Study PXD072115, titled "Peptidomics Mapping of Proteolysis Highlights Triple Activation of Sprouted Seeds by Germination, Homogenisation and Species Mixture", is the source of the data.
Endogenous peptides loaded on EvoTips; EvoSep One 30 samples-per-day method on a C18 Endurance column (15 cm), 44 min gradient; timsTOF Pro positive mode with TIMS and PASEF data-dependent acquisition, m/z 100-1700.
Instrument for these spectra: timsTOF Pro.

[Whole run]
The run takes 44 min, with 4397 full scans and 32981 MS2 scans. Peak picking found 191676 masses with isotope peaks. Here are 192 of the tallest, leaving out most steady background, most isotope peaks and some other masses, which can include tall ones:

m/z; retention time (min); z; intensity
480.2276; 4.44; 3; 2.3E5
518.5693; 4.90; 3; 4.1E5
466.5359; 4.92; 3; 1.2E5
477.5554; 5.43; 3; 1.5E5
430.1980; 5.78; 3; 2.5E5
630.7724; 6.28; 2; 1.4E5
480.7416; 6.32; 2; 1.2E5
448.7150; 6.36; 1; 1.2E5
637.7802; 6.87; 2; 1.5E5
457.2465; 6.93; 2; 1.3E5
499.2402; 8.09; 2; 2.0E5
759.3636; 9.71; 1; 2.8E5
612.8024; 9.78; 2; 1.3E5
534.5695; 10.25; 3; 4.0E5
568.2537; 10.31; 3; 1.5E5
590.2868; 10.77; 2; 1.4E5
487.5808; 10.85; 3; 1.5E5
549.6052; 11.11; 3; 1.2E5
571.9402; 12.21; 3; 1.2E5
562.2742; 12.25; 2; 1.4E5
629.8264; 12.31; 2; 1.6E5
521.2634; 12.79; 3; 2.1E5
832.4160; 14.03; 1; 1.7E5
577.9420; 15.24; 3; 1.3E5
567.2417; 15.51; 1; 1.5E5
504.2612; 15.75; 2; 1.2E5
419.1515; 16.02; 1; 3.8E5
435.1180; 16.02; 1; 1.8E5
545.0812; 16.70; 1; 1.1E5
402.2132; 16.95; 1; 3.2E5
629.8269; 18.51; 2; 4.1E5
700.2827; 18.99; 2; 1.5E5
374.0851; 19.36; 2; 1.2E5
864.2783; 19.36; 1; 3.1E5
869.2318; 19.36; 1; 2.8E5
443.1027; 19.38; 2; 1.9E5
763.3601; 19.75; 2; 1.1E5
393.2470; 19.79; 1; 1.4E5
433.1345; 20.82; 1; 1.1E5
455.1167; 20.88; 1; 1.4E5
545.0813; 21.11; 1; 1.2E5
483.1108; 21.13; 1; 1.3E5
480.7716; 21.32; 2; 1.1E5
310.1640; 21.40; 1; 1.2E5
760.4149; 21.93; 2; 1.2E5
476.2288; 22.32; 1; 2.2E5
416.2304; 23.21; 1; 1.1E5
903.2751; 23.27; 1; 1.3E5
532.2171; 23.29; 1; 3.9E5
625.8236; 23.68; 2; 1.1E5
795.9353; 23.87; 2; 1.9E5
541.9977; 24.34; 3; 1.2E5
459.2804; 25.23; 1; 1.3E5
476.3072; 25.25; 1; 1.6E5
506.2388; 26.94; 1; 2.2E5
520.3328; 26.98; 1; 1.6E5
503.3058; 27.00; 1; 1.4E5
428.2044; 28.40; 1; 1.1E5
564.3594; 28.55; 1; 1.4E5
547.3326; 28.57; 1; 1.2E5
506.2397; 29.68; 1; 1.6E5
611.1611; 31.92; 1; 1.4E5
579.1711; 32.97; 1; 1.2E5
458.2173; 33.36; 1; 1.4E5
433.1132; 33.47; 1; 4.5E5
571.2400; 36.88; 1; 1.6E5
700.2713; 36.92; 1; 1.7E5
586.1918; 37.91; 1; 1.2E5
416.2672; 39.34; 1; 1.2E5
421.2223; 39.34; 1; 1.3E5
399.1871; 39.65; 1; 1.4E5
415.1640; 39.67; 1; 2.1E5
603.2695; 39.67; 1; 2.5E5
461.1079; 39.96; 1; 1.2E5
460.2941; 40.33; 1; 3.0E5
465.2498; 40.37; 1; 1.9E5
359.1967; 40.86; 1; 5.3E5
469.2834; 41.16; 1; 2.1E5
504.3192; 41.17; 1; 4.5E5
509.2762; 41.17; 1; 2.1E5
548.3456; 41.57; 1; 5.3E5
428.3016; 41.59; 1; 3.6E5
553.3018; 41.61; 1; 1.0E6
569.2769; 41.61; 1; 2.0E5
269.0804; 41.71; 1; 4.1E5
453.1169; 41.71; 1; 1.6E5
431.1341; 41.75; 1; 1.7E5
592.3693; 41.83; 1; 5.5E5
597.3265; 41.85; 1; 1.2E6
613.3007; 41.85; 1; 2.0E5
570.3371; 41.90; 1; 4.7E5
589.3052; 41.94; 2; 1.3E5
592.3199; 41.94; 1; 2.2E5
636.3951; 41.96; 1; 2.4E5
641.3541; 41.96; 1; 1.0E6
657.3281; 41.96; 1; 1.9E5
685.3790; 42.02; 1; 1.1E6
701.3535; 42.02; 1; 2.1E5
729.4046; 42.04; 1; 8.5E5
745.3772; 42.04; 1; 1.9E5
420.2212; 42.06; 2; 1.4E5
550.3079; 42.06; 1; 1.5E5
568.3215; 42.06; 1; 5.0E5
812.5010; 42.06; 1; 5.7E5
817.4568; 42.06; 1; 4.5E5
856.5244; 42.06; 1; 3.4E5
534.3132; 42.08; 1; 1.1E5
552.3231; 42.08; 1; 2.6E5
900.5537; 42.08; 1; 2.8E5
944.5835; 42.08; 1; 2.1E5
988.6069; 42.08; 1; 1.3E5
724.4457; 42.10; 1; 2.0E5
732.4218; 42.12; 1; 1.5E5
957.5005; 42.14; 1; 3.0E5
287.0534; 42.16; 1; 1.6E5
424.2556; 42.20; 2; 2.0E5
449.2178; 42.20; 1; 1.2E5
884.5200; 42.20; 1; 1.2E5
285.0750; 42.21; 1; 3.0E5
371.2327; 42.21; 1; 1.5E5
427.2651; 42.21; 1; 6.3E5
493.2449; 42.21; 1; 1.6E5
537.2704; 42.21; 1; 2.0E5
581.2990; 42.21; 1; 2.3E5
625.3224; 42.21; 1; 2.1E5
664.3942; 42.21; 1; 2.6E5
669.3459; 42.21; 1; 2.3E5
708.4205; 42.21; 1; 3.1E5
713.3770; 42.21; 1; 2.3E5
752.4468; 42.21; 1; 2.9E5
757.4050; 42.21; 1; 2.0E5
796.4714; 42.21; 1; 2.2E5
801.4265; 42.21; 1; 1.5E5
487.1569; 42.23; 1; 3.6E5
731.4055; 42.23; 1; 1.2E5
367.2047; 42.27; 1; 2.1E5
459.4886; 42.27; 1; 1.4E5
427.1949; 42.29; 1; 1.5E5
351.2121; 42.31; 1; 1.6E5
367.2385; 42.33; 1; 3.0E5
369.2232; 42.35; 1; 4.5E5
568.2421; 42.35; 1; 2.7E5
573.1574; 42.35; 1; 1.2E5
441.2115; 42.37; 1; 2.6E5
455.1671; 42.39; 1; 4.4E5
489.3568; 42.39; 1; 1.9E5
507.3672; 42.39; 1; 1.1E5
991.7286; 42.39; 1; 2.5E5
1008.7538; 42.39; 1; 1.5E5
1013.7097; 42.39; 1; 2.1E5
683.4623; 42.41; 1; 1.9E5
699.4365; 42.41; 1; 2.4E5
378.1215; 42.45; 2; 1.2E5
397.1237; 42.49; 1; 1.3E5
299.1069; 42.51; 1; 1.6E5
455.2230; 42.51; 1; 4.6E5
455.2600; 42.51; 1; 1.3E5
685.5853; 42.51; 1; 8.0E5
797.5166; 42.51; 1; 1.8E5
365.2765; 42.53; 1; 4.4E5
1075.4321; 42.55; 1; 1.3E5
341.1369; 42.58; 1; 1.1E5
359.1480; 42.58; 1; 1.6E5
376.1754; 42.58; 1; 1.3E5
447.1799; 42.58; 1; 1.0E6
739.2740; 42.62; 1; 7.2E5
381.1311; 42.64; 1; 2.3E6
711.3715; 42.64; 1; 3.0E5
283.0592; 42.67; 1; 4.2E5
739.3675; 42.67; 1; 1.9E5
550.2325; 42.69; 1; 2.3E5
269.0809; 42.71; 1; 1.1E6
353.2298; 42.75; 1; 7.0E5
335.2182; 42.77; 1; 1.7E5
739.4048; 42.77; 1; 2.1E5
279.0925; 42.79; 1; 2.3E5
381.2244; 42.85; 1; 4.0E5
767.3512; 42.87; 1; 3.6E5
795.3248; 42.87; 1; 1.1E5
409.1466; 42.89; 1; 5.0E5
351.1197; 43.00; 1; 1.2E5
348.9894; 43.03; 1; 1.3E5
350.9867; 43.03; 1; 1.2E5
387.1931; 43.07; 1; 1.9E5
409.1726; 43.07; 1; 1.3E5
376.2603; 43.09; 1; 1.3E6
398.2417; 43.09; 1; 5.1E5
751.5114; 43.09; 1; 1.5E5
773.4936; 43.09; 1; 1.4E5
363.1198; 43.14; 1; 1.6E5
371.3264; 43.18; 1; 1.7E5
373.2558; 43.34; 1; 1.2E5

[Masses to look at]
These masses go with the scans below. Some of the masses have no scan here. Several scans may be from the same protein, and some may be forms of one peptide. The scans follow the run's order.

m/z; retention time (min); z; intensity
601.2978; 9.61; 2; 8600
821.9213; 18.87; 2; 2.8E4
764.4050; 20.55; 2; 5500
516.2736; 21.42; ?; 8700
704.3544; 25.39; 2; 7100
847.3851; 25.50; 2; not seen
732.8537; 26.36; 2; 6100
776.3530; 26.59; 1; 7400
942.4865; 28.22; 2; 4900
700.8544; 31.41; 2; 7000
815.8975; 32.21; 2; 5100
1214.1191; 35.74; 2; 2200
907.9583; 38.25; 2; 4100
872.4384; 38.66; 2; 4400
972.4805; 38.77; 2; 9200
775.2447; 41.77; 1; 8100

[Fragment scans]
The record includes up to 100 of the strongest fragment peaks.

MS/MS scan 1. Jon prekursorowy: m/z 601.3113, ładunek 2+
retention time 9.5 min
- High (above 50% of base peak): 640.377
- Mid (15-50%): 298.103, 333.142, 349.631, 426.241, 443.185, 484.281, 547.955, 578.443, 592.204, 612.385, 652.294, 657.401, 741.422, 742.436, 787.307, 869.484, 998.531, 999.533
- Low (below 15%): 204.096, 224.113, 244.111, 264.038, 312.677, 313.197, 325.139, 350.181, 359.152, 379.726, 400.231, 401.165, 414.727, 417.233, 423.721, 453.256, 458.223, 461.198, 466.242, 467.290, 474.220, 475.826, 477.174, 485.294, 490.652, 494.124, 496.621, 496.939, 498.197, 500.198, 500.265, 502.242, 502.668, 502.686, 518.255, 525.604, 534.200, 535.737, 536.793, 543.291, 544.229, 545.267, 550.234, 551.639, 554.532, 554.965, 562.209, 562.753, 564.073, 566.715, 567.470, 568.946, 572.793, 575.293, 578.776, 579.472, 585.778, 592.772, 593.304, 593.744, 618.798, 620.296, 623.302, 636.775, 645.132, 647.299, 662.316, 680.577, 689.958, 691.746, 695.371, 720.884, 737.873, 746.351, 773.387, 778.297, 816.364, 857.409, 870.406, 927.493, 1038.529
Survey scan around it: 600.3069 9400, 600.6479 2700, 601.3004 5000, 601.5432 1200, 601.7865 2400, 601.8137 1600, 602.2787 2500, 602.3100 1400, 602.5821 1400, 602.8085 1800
Best hit: VVERGVTQEGQ
Confidence: confident, 99%
Next best: none
From: Seed biotin-containing protein SBP65 (LOC101504303, A0A1S2XET4)
Peak identities:
- y2, 204.096
- y3, 333.142
- y4, 461.198
- y9^2, 502.242
- b4, 484.281
- b6, 640.377
- b7, 741.422
- b8, 869.484
- b9, 998.531
- y4-H2O, 443.185
- y5-H2O, 544.229
- y8-NH3, 857.409
- b8-H2O^2, 426.241
- b10-NH3, 1038.529
- a6, 612.385
- RGV internal, 313.197
- VTQE internal, 458.223

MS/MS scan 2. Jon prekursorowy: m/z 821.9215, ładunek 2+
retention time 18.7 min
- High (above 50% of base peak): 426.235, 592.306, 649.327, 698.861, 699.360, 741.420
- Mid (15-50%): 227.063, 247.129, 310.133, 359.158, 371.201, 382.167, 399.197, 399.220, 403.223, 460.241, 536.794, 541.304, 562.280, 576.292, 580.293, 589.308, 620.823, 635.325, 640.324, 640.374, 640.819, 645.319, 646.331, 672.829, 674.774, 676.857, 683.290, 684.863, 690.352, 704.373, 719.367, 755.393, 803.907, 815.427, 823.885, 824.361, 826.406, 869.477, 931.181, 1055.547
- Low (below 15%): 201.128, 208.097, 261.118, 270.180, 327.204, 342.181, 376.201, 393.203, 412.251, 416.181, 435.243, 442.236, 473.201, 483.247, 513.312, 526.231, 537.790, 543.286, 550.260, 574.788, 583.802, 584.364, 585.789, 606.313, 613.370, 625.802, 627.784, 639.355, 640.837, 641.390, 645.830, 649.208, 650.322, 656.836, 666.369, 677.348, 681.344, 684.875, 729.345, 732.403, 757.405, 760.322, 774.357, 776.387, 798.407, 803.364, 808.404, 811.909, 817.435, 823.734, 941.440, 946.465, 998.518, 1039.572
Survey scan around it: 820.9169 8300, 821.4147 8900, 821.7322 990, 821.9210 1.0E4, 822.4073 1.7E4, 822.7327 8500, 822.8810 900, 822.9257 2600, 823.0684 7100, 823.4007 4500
Compared with scan 1, the neutral mass is about 441.22 Da heavier. The peaks in common include that scan's b6, b7, b8 and b9. Moved by the same mass: scan 1's y2 to 645.319 (y7 here), y3 to 774.357 (y8 here).
Best hit: VVERGVTQEGQGGVLD
Confidence: confident, 99%
Next best: none
From: Seed biotin-containing protein SBP65 (LOC101504303, A0A1S2XET4)
Peak identities:
- y2, 247.129
- y4, 403.223
- y5, 460.241
- y7, 645.319
- y8, 774.357
- b5, 541.304
- b6, 640.374
- b7, 741.420
- b8, 869.477
- b8^2, 435.243
- b9, 998.518
- b10, 1055.547
- b11^2, 592.306
- b12^2, 620.823
- b13^2, 649.327
- b14^2, 698.861
- b15^2, 755.393
- y5-H2O, 442.236
- b8-H2O^2, 426.235
- b11-NH3^2, 583.802
- b13-H2O^2, 640.324
- b13-NH3^2, 640.819
- b14-NH3^2, 690.352
- a5, 513.312
- GVL internal, 270.180
- GGVL internal, 327.204
- TQE internal, 359.158
- b14^2+i, 699.360

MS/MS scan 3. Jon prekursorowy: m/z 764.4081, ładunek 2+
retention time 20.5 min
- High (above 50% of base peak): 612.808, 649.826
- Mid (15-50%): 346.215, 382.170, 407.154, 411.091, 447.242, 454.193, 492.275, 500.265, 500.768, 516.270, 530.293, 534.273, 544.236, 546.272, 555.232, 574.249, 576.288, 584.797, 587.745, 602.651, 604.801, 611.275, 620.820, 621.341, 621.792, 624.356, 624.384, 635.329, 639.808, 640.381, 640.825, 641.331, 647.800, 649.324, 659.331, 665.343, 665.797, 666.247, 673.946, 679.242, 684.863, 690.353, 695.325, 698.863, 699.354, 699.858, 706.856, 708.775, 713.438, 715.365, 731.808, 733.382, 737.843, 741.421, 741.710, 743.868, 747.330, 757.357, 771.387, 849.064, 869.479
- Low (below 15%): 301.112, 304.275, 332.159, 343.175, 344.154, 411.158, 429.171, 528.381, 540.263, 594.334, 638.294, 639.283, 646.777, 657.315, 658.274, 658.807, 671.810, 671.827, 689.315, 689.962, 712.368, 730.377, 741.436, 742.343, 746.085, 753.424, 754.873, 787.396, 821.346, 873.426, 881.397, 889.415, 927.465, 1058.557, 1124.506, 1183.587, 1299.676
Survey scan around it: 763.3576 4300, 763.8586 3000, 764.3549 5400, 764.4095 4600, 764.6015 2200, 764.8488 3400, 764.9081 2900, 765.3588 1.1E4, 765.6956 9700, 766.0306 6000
Compared with scan 2, this peptide measures about 115.03 Da lighter. Shared peaks include that scan's b6, b7, b8, b12^2, b13^2 and b14^2. Moved by the same mass: that scan's y7 to 530.293 (y6 here), y8 to 659.331 (y7 here).
Best hit: VVERGVTQEGQGGVL
Confidence: confident, 99%
Next best: none
From: Seed biotin-containing protein SBP65 (LOC101504303, A0A1S2XET4)
Peak identities:
- y6, 530.293
- y7, 659.331
- y8, 787.396
- y13^2, 665.343
- b6, 640.381
- b7, 741.421
- b8, 869.479
- b11, 1183.587
- b12^2, 620.820
- b13^2, 649.324
- b14^2, 698.863
- y7-H2O, 641.331
- b13-NH3^2, 640.825
- b14-NH3^2, 690.353

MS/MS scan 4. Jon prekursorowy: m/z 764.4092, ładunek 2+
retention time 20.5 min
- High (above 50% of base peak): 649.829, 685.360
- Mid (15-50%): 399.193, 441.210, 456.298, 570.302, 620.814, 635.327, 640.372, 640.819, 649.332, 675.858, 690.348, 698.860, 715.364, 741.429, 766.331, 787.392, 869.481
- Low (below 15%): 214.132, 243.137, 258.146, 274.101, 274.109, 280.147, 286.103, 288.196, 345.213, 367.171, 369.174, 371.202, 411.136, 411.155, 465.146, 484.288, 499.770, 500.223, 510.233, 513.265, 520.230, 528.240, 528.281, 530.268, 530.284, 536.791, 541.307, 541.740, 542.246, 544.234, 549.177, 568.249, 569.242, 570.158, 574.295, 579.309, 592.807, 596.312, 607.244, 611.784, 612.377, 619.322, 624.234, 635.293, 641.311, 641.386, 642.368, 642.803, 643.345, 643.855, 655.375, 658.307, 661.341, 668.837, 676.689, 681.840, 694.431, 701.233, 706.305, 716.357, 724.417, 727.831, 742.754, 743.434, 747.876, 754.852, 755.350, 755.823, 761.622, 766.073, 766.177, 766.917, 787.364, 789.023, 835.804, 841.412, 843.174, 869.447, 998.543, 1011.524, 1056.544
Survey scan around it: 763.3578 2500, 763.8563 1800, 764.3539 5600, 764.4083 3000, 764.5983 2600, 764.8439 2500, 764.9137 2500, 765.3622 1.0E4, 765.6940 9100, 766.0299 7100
The same precursor as scan 3 and at about the same time. Recurring here: scan 3's b6, b7, b8, b12^2, b13^2, b14^2, y6 and y8.
Best hit: VVERGVTQEGQGGVL
Confidence: confident, 99%
Next best: none
From: Seed biotin-containing protein SBP65 (LOC101504303, A0A1S2XET4)
Peak identities:
- y3, 288.196
- y4, 345.213
- y6, 530.284
- y8, 787.392
- b4, 484.288
- b5, 541.307
- b6, 640.372
- b7, 741.429
- b8, 869.481
- b9, 998.543
- b9^2, 499.770
- b10^2, 528.281
- b12^2, 620.814
- b13^2, 649.332
- b14^2, 698.860
- y6-NH3, 513.265
- b13-NH3^2, 640.819
- b14-NH3^2, 690.348
- a6, 612.377
- GVT internal, 258.146

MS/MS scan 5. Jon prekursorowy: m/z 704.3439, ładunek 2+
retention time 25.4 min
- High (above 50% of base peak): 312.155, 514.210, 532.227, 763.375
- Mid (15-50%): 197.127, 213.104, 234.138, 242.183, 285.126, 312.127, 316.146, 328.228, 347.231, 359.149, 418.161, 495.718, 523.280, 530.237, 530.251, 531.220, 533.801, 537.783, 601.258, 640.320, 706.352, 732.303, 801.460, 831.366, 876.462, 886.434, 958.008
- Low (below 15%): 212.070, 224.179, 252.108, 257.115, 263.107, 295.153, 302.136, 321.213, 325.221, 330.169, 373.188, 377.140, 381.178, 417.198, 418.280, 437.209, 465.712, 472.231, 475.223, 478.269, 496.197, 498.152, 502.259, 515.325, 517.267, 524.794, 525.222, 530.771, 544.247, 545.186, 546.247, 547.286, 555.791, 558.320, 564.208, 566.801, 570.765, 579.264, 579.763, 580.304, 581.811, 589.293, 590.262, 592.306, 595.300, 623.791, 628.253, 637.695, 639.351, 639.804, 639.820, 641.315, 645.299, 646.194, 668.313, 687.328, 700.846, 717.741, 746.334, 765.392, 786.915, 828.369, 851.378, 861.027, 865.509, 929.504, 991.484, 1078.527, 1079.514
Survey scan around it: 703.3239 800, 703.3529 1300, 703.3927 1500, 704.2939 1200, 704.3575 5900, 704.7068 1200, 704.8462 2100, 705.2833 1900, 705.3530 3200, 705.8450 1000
Best hit: ETVSDIGNNMIKS
Confidence: confident, 99%
Next best: none
From: Seed biotin-containing protein SBP65 (LOC101504303, A0A1S2XET4)
Peak identities:
- y3, 347.231
- y4, 478.269
- y5, 592.306
- y6, 706.352
- y7, 763.375
- y8, 876.462
- y9, 991.484
- y10, 1078.527
- y11^2, 589.293
- y12^2, 639.820
- b3, 330.169
- b4, 417.198
- b5, 532.227
- b6, 645.299
- y7-H2O^2, 373.188
- y11-H2O^2, 580.304
- b3-H2O, 312.155
- b5-H2O, 514.210
- VSD internal, 302.136

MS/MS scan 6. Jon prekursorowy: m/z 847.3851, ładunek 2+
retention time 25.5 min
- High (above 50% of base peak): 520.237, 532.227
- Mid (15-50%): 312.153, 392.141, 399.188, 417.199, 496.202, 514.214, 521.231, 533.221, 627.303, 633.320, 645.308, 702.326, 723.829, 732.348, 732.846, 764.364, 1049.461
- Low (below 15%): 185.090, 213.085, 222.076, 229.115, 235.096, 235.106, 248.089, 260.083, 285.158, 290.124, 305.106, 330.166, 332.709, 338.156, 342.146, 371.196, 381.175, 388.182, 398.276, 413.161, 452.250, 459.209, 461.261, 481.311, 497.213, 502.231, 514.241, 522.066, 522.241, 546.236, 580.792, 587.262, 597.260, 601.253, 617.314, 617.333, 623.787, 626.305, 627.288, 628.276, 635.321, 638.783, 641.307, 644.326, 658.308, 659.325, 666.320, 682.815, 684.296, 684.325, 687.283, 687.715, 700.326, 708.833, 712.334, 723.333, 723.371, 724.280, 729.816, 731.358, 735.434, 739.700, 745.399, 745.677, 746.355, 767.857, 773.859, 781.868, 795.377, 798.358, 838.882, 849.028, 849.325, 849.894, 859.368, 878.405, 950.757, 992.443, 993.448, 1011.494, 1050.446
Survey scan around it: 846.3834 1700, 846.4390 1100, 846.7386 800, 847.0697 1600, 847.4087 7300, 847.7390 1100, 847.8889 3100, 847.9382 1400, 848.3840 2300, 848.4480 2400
Relative to scan 5, this peptide measures about 286.08 Da heavier. Shared peaks include that scan's b3, b4, b5 and b6. Moved by the same mass: that scan's y3 to 633.320 (y6 here), y4 to 764.364 (y7 here), y5 to 878.405 (y8 here), y6 to 992.443 (y9 here), y7 to 1049.461 (y10 here).
Best hit: ETVSDIGNNMIKSGDN
Confidence: confident, 99%
Next best: none
From: Seed biotin-containing protein SBP65 (LOC101504303, A0A1S2XET4)
Peak identities:
- y2, 248.089
- y3, 305.106
- y4, 392.141
- y5, 520.237
- y6, 633.320
- y7, 764.364
- y8, 878.405
- y9, 992.443
- y10, 1049.461
- y13^2, 682.815
- y14^2, 732.348
- b3, 330.166
- b4, 417.199
- b5, 532.227
- b6, 645.308
- b7, 702.326
- y5-H2O, 502.231
- y7-H2O, 746.355
- y14-H2O^2, 723.333
- y14-NH3^2, 723.829
- y15-H2O^2, 773.859
- b2-H2O, 213.085
- b3-H2O, 312.153
- b4-H2O, 399.188
- b5-H2O, 514.214
- b6-H2O, 627.303
- b7-H2O, 684.325
- b8-H2O, 798.358
- a6, 617.314
- prec-NH3^2, 838.882
- IGN internal, 285.158
- KSGD internal, 388.182
- y14^2+i, 732.846

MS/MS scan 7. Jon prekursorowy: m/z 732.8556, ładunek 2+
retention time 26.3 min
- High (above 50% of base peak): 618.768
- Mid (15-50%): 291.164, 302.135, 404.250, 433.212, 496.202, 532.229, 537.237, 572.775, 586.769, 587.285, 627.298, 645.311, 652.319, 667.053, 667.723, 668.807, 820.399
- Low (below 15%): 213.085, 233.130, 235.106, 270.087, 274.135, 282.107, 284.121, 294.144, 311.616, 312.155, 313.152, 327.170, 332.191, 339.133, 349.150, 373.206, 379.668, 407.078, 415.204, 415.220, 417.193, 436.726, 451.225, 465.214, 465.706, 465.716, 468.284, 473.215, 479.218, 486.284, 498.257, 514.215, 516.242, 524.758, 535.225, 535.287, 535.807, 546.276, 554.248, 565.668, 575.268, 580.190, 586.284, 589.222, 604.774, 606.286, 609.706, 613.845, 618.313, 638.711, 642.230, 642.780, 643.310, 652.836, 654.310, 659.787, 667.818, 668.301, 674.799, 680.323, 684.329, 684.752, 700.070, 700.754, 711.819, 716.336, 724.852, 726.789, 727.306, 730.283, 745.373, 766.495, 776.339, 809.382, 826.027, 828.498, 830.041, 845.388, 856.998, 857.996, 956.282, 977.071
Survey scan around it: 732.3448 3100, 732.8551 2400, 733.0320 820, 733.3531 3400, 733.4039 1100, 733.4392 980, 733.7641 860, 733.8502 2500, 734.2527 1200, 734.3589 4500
Against scan 5, the neutral mass is about 57.02 Da heavier. Shared peaks include scan 5's b4, b5 and b6. Shifted by that mass: scan 5's y3 to 404.250 (y4 here), y4 to 535.287 (y5 here), y7 to 820.399 (y8 here).
Best hit: ETVSDIGNNMIKSG
Confidence: fairly confident, 90%
Next best: none
From: Seed biotin-containing protein SBP65 (LOC101504303, A0A1S2XET4)
Peak identities:
- y3, 291.164
- y4, 404.250
- y5, 535.287
- y8, 820.399
- y10^2, 524.758
- b4, 417.193
- b5, 532.229
- b6, 645.311
- y3-NH3, 274.135
- y7-H2O, 745.373
- y10-NH3^2, 516.242
- b2-H2O, 213.085
- b3-H2O, 312.155
- b5-H2O, 514.215
- b6-H2O, 627.298
- b7-H2O, 684.329
- b12-NH3^2, 643.310
- VSD-H2O internal, 284.121
- VSD internal, 302.135
- VSDI internal, 415.220
- NNMI internal, 473.215

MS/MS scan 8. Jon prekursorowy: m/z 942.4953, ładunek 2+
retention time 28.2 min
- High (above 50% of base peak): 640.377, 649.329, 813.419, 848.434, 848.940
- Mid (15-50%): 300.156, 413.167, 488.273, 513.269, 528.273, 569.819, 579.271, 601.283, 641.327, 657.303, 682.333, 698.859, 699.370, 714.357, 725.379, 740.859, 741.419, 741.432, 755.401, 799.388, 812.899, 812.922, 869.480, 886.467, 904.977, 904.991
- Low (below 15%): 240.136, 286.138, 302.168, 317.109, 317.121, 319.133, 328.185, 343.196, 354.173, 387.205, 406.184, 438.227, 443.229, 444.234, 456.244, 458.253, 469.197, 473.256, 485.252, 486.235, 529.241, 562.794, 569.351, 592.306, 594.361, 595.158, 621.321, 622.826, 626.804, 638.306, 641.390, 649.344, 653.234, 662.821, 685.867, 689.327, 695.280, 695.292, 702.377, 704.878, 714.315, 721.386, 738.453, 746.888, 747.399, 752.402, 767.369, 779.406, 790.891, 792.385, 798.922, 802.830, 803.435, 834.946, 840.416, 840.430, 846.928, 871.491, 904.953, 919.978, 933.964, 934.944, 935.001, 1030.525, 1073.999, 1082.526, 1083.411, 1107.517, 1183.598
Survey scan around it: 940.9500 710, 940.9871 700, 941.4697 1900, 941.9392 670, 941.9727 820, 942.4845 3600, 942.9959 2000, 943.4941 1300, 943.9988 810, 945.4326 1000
Compared with scan 2, this peptide measures about 241.15 Da heavier. Shared peaks include scan 2's b6, b7, b8, b11^2, b13^2, b14^2 and b15^2. Moved by the same mass: scan 2's y2 to 488.273 (y5 here), y7 to 886.467 (y10 here).
Best hit: VVERGVTQEGQGGVLDAIG
Confidence: confident, 99%
Next best: none
From: Seed biotin-containing protein SBP65 (LOC101504303, A0A1S2XET4)
Peak identities:
- y5, 488.273
- y10, 886.467
- b3, 328.185
- b6, 640.377
- b7, 741.432
- b8, 869.480
- b10^2, 528.273
- b11, 1183.598
- b11^2, 592.306
- b13^2, 649.329
- b14^2, 698.859
- b15^2, 755.401
- b16^2, 812.922
- b17^2, 848.434
- b18^2, 904.977
- b15-NH3^2, 746.888
- LDA internal, 300.156
- b16^2+i, 813.419
- b17^2+i, 848.940

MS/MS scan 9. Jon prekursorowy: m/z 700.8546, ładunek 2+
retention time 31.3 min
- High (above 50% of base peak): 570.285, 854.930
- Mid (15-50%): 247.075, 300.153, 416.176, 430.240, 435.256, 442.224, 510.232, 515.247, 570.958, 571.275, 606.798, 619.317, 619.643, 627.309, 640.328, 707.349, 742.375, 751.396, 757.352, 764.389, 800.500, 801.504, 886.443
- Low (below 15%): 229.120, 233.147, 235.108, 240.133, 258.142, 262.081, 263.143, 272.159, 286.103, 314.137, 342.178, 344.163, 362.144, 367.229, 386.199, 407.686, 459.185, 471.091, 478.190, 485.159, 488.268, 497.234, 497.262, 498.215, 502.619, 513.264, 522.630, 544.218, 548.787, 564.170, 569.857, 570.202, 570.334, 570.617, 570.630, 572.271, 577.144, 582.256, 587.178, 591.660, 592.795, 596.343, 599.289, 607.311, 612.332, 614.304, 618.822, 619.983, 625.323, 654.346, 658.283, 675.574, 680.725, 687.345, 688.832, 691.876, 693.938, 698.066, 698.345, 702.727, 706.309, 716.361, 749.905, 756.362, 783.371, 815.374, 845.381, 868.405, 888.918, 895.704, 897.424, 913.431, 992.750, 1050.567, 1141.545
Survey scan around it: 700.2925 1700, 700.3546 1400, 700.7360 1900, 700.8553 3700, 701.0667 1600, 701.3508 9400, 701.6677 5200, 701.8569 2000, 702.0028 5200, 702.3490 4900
Best hit: GVTQEGQGGVLDAIG
Confidence: fairly confident, 90%
Next best: none
From: Seed biotin-containing protein SBP65 (LOC101504303, A0A1S2XET4)
Peak identities:
- y5, 488.268
- y10, 886.443
- b3, 258.142
- b4, 386.199
- b5, 515.247
- b6, 572.271
- b8, 757.352
- b10, 913.431
- b12, 1141.545
- b3-H2O, 240.133
- b5-H2O, 497.234
- b5-NH3, 498.215

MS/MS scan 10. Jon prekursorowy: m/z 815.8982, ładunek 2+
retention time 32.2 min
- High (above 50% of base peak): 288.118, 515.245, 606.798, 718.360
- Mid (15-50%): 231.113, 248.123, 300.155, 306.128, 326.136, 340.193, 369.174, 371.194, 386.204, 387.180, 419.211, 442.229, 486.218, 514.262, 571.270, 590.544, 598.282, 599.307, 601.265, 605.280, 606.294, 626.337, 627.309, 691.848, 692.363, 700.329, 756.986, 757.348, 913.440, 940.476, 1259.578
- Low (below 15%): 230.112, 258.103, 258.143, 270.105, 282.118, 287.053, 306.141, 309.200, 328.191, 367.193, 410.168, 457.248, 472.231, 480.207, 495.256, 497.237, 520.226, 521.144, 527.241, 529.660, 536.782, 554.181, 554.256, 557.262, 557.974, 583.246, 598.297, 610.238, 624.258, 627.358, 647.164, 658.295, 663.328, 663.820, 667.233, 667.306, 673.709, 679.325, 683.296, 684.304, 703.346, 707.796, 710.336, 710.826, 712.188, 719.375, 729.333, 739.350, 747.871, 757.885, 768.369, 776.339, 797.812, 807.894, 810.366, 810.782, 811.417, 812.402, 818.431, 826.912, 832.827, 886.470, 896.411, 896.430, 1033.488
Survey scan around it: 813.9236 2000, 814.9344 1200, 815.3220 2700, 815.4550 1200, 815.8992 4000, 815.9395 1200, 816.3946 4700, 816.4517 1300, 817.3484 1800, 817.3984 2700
Relative to scan 9, this peptide measures about 230.09 Da heavier. Recurring here: scan 9's b3, b4, b5, b8 and b10. Moved by the same mass: scan 9's y5 to 718.360 (y7 here).
Best hit: GVTQEGQGGVLDAIGET
Confidence: confident, 99%
Next best: none
From: Seed biotin-containing protein SBP65 (LOC101504303, A0A1S2XET4)
Peak identities:
- y3, 306.128
- y4, 419.211
- y6, 605.280
- y7, 718.360
- b3, 258.143
- b4, 386.204
- b5, 515.245
- b7, 700.329
- b8, 757.348
- b10, 913.440
- y3-H2O, 288.118
- y5-H2O, 472.231
- b4-NH3, 369.174
- b5-H2O, 497.237
- b6-H2O, 554.256
- b7-NH3, 683.296
- b8-H2O, 739.350
- b10-NH3, 896.411
- LDA internal, 300.155
- AIGE internal, 371.194

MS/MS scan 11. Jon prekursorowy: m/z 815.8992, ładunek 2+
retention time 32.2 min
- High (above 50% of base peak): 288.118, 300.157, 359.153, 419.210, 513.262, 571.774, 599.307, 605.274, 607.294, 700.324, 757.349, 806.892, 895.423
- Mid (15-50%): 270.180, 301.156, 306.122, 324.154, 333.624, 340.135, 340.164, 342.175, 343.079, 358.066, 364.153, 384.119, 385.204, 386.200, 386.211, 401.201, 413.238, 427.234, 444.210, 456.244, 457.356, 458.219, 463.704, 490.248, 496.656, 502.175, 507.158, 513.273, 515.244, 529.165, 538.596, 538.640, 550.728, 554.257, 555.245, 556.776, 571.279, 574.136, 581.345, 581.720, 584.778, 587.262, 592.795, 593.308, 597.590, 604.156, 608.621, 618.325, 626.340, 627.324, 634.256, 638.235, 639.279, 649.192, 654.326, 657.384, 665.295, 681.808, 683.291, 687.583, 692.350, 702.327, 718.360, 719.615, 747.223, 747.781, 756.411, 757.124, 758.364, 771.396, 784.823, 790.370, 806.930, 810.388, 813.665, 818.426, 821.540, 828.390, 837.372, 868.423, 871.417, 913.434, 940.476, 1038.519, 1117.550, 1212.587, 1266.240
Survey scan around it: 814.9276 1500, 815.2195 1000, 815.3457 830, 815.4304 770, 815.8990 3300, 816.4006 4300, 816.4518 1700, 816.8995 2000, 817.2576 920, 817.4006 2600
The same precursor as scan 10 and at about the same time. Recurring here: that scan's b4, b5, b7, b8, b10, y4, y6 and y7.
Best hit: GVTQEGQGGVLDAIGET
Confidence: confident, 99%
Next best: none
From: Seed biotin-containing protein SBP65 (LOC101504303, A0A1S2XET4)
Peak identities:
- y4, 419.210
- y5, 490.248
- y6, 605.274
- y7, 718.360
- b4, 386.200
- b5, 515.244
- b7, 700.324
- b8, 757.349
- b10, 913.434
- b13, 1212.587
- y3-H2O, 288.118
- y4-H2O, 401.201
- y6-H2O, 587.262
- b6-H2O, 554.257
- b6-NH3, 555.245
- b7-NH3, 683.291
- b10-H2O, 895.423
- prec-H2O^2, 806.892
- GVL internal, 270.180
- LDA internal, 300.157
- QGGV internal, 342.175
- TQE internal, 359.153
- GVLD internal, 385.204
- LDAI internal, 413.238

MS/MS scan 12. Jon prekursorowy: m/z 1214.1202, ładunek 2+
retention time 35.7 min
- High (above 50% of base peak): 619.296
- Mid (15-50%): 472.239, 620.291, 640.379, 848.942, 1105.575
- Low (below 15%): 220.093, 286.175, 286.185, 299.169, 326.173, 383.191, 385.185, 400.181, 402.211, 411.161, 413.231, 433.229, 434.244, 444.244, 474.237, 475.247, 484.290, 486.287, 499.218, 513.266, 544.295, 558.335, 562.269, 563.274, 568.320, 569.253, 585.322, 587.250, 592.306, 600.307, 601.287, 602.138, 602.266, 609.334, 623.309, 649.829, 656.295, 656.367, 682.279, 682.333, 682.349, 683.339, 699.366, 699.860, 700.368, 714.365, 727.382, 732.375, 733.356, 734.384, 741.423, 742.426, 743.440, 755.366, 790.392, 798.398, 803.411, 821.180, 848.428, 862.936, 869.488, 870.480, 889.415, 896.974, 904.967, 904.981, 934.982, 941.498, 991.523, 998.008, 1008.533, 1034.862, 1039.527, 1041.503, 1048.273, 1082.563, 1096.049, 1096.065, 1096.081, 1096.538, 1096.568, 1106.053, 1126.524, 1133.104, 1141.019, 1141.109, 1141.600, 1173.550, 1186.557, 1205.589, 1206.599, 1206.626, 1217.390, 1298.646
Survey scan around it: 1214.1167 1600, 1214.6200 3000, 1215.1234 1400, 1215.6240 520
Against scan 8, the neutral mass is about 543.25 Da heavier. Shared peaks include that scan's b6, b7, b8, b17^2 and b18^2.
Best hit: VVERGVTQEGQGGVLDAIGETIAE
Confidence: fairly confident, 90%
Next best: none
From: Seed biotin-containing protein SBP65 (LOC101504303, A0A1S2XET4)
Peak identities:
- y4, 433.229
- y5, 562.269
- y6, 619.296
- y7, 732.375
- y8, 803.411
- b4, 484.290
- b6, 640.379
- b7, 741.423
- b8, 869.488
- b17^2, 848.428
- b18^2, 904.981
- b20^2, 998.008
- y6-H2O, 601.287
- y7-H2O, 714.365
- y22-H2O^2, 1106.053
- b21-H2O^2, 1039.527
- b22-H2O^2, 1096.065
- b22-NH3^2, 1096.568
- prec-NH3^2, 1205.589
- TIA internal, 286.175

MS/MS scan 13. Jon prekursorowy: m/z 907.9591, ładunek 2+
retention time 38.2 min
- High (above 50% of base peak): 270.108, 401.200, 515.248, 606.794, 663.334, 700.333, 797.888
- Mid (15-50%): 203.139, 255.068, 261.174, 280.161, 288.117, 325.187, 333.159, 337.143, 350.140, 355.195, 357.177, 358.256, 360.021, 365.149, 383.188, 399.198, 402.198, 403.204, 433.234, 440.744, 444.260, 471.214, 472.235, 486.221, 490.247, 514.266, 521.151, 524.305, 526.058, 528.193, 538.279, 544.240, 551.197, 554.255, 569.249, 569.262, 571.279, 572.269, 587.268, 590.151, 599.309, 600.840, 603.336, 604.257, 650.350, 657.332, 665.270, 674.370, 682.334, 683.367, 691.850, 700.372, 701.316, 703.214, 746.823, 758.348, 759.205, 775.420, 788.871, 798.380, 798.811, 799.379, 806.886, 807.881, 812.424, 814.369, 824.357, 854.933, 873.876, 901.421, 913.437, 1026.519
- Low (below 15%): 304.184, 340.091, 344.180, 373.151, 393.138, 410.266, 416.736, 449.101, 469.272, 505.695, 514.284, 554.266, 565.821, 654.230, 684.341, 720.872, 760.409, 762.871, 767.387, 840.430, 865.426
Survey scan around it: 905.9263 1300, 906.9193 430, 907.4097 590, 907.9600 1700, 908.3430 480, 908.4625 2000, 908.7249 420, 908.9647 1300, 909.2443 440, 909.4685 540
Compared with scan 11, this peptide measures about 184.12 Da heavier. The peaks in common include scan 11's b5, b7 and b10. Shifted by that mass: scan 11's y4 to 603.336 (y6 here), y5 to 674.370 (y7 here).
Best hit: GVTQEGQGGVLDAIGETIA
Confidence: confident, 99%
Next best: none
From: Seed biotin-containing protein SBP65 (LOC101504303, A0A1S2XET4)
Peak identities:
- y2, 203.139
- y3, 304.184
- y4, 433.234
- y5, 490.247
- y6, 603.336
- y7, 674.370
- b5, 515.248
- b6, 572.269
- b7, 700.333
- b9, 814.369
- b10, 913.437
- b11, 1026.519
- y5-H2O, 472.235
- b6-H2O, 554.255
- GET-H2O internal, 270.108
- GET internal, 288.117
- ETI internal, 344.180
- DAIG internal, 357.177
- IGET internal, 401.200

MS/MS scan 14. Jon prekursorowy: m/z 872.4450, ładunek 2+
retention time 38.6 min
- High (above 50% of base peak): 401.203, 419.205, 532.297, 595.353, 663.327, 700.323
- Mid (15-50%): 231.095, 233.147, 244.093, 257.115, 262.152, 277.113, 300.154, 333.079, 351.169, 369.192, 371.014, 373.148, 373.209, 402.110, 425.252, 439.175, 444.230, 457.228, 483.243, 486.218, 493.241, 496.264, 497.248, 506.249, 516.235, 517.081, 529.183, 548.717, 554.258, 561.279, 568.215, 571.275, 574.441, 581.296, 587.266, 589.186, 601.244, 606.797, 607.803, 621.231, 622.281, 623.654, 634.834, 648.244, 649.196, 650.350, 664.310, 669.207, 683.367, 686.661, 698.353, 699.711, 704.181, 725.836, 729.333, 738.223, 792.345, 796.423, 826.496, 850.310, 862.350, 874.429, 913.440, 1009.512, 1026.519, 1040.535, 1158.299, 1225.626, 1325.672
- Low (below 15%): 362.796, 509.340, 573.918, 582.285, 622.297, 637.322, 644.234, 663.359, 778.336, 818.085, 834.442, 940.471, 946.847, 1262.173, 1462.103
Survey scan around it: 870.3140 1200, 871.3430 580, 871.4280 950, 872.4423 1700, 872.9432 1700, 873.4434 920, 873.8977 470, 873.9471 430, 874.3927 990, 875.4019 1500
Relative to scan 13, the neutral mass is about 71.03 Da lighter. Recurring here: that scan's b7, b10 and b11. Shifted by that mass: scan 13's y6 to 532.297 (y5 here).
Best hit: GVTQEGQGGVLDAIGETI
Confidence: leaning, 75%
Next best: none
From: Seed biotin-containing protein SBP65 (LOC101504303, A0A1S2XET4), if the peptide is right
Peak identities:
- y2, 233.147
- y4, 419.205
- y5, 532.297
- b7, 700.323
- b10, 913.440
- b11, 1026.519
- b14, 1325.672
- y4-H2O, 401.203
- b6-H2O, 554.258
- b11-NH3, 1009.512

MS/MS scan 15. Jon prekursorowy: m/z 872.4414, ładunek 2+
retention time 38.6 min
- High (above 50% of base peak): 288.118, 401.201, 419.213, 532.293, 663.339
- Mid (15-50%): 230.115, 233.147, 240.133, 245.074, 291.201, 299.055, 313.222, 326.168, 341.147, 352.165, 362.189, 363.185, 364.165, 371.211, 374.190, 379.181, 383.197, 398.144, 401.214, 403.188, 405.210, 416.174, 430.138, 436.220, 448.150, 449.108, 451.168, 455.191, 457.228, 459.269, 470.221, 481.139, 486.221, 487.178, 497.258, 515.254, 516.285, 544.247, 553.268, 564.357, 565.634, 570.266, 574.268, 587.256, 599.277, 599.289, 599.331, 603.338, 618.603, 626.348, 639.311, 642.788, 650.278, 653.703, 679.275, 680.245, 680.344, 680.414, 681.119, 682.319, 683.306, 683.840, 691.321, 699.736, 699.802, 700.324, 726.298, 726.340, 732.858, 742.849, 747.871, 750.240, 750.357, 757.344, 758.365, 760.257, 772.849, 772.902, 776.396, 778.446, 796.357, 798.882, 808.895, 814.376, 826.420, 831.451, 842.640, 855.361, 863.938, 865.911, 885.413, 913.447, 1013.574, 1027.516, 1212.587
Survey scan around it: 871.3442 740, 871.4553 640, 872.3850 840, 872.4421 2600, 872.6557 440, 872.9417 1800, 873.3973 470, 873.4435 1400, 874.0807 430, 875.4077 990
Compared with scan 13, the neutral mass is about 71.04 Da lighter. Shared peaks include scan 13's b5, b7, b9 and b10. Shifted by that mass: that scan's y3 to 233.147 (y2 here), y4 to 362.189 (y3 here), y5 to 419.213 (y4 here), y6 to 532.293 (y5 here), y7 to 603.338 (y6 here).
Best hit: GVTQEGQGGVLDAIGETI
Confidence: confident, 99%
Next best: none
From: Seed biotin-containing protein SBP65 (LOC101504303, A0A1S2XET4)
Peak identities:
- y2, 233.147
- y3, 362.189
- y4, 419.213
- y5, 532.293
- y6, 603.338
- y8, 831.451
- b5, 515.254
- b7, 700.324
- b8, 757.344
- b9, 814.376
- b10, 913.447
- b13, 1212.587
- y4-H2O, 401.201
- b3-H2O, 240.133
- b7-H2O, 682.319
- b7-NH3, 683.306
- b9-H2O, 796.357
- prec-NH3^2, 863.938
- GET internal, 288.118
- TQEG internal, 416.174

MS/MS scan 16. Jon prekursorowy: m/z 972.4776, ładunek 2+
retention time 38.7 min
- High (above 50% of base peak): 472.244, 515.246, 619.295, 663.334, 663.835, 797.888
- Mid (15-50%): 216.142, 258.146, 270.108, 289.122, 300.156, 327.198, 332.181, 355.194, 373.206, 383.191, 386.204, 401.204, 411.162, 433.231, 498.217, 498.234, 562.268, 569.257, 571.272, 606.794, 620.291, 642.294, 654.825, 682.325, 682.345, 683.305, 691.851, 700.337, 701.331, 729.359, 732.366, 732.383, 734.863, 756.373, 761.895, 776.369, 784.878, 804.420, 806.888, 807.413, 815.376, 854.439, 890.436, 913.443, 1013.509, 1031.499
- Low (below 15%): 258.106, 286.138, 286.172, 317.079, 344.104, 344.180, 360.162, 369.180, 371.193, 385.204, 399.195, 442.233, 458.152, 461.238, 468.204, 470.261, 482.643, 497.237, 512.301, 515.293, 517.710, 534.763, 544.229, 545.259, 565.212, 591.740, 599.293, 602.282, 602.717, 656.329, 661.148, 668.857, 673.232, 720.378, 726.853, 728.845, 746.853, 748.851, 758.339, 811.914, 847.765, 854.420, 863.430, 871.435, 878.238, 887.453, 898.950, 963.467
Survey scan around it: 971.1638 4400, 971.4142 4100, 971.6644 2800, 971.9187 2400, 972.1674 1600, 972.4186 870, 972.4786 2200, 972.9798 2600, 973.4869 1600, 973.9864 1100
Against scan 13, the neutral mass is about 129.04 Da heavier. Recurring here: scan 13's b5, b7 and b10. Shifted by that mass: scan 13's y2 to 332.181 (y3 here), y3 to 433.231 (y4 here), y4 to 562.268 (y5 here), y5 to 619.295 (y6 here), y6 to 732.383 (y7 here).
Best hit: GVTQEGQGGVLDAIGETIAE
Confidence: confident, 99%
Next best: none
From: Seed biotin-containing protein SBP65 (LOC101504303, A0A1S2XET4)
Peak identities:
- y3, 332.181
- y4, 433.231
- y5, 562.268
- y6, 619.295
- y7, 732.383
- b3, 258.146
- b4, 386.204
- b5, 515.246
- b7, 700.337
- b10, 913.443
- y10-H2O, 1013.509
- b4-NH3, 369.180
- b5-H2O, 497.237
- b5-NH3, 498.217
- b7-H2O, 682.325
- b7-NH3, 683.305
- prec-H2O^2, 963.467
- LDA internal, 300.156
- ETI internal, 344.180
- AIGE internal, 371.193
- IGET internal, 401.204

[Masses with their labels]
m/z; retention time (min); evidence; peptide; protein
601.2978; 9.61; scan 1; VVERGVTQEGQ; Seed biotin-containing protein SBP65 (A0A1S2XET4)
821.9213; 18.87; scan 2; VVERGVTQEGQGGVLD; Seed biotin-containing protein SBP65 (A0A1S2XET4)
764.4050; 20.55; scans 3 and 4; VVERGVTQEGQGGVL; Seed biotin-containing protein SBP65 (A0A1S2XET4)
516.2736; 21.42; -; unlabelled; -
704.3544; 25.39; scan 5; ETVSDIGNNMIKS; Seed biotin-containing protein SBP65 (A0A1S2XET4)
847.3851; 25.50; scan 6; ETVSDIGNNMIKSGDN; Seed biotin-containing protein SBP65 (A0A1S2XET4)
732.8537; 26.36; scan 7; ETVSDIGNNMIKSG; Seed biotin-containing protein SBP65 (A0A1S2XET4)
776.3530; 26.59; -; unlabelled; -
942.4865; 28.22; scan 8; VVERGVTQEGQGGVLDAIG; Seed biotin-containing protein SBP65 (A0A1S2XET4)
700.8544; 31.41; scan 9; GVTQEGQGGVLDAIG; Seed biotin-containing protein SBP65 (A0A1S2XET4)
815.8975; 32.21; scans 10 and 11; GVTQEGQGGVLDAIGET; Seed biotin-containing protein SBP65 (A0A1S2XET4)
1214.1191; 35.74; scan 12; VVERGVTQEGQGGVLDAIGETIAE; Seed biotin-containing protein SBP65 (A0A1S2XET4)
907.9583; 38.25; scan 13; GVTQEGQGGVLDAIGETIA; Seed biotin-containing protein SBP65 (A0A1S2XET4)
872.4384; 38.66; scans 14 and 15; GVTQEGQGGVLDAIGETI; Seed biotin-containing protein SBP65 (A0A1S2XET4)
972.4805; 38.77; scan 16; GVTQEGQGGVLDAIGETIAE; Seed biotin-containing protein SBP65 (A0A1S2XET4)
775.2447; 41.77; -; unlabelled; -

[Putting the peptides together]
- Scans 1, 2, 3, 4, 5, 6, 7, 8, 9, 10, 11, 12, 13, 15 and 16: 13 peptides of Seed biotin-containing protein SBP65 (LOC101504303, A0A1S2XET4). These scans cover residues 578-593 and 595-618 of its 667 residues. Scan 14 may belong here too.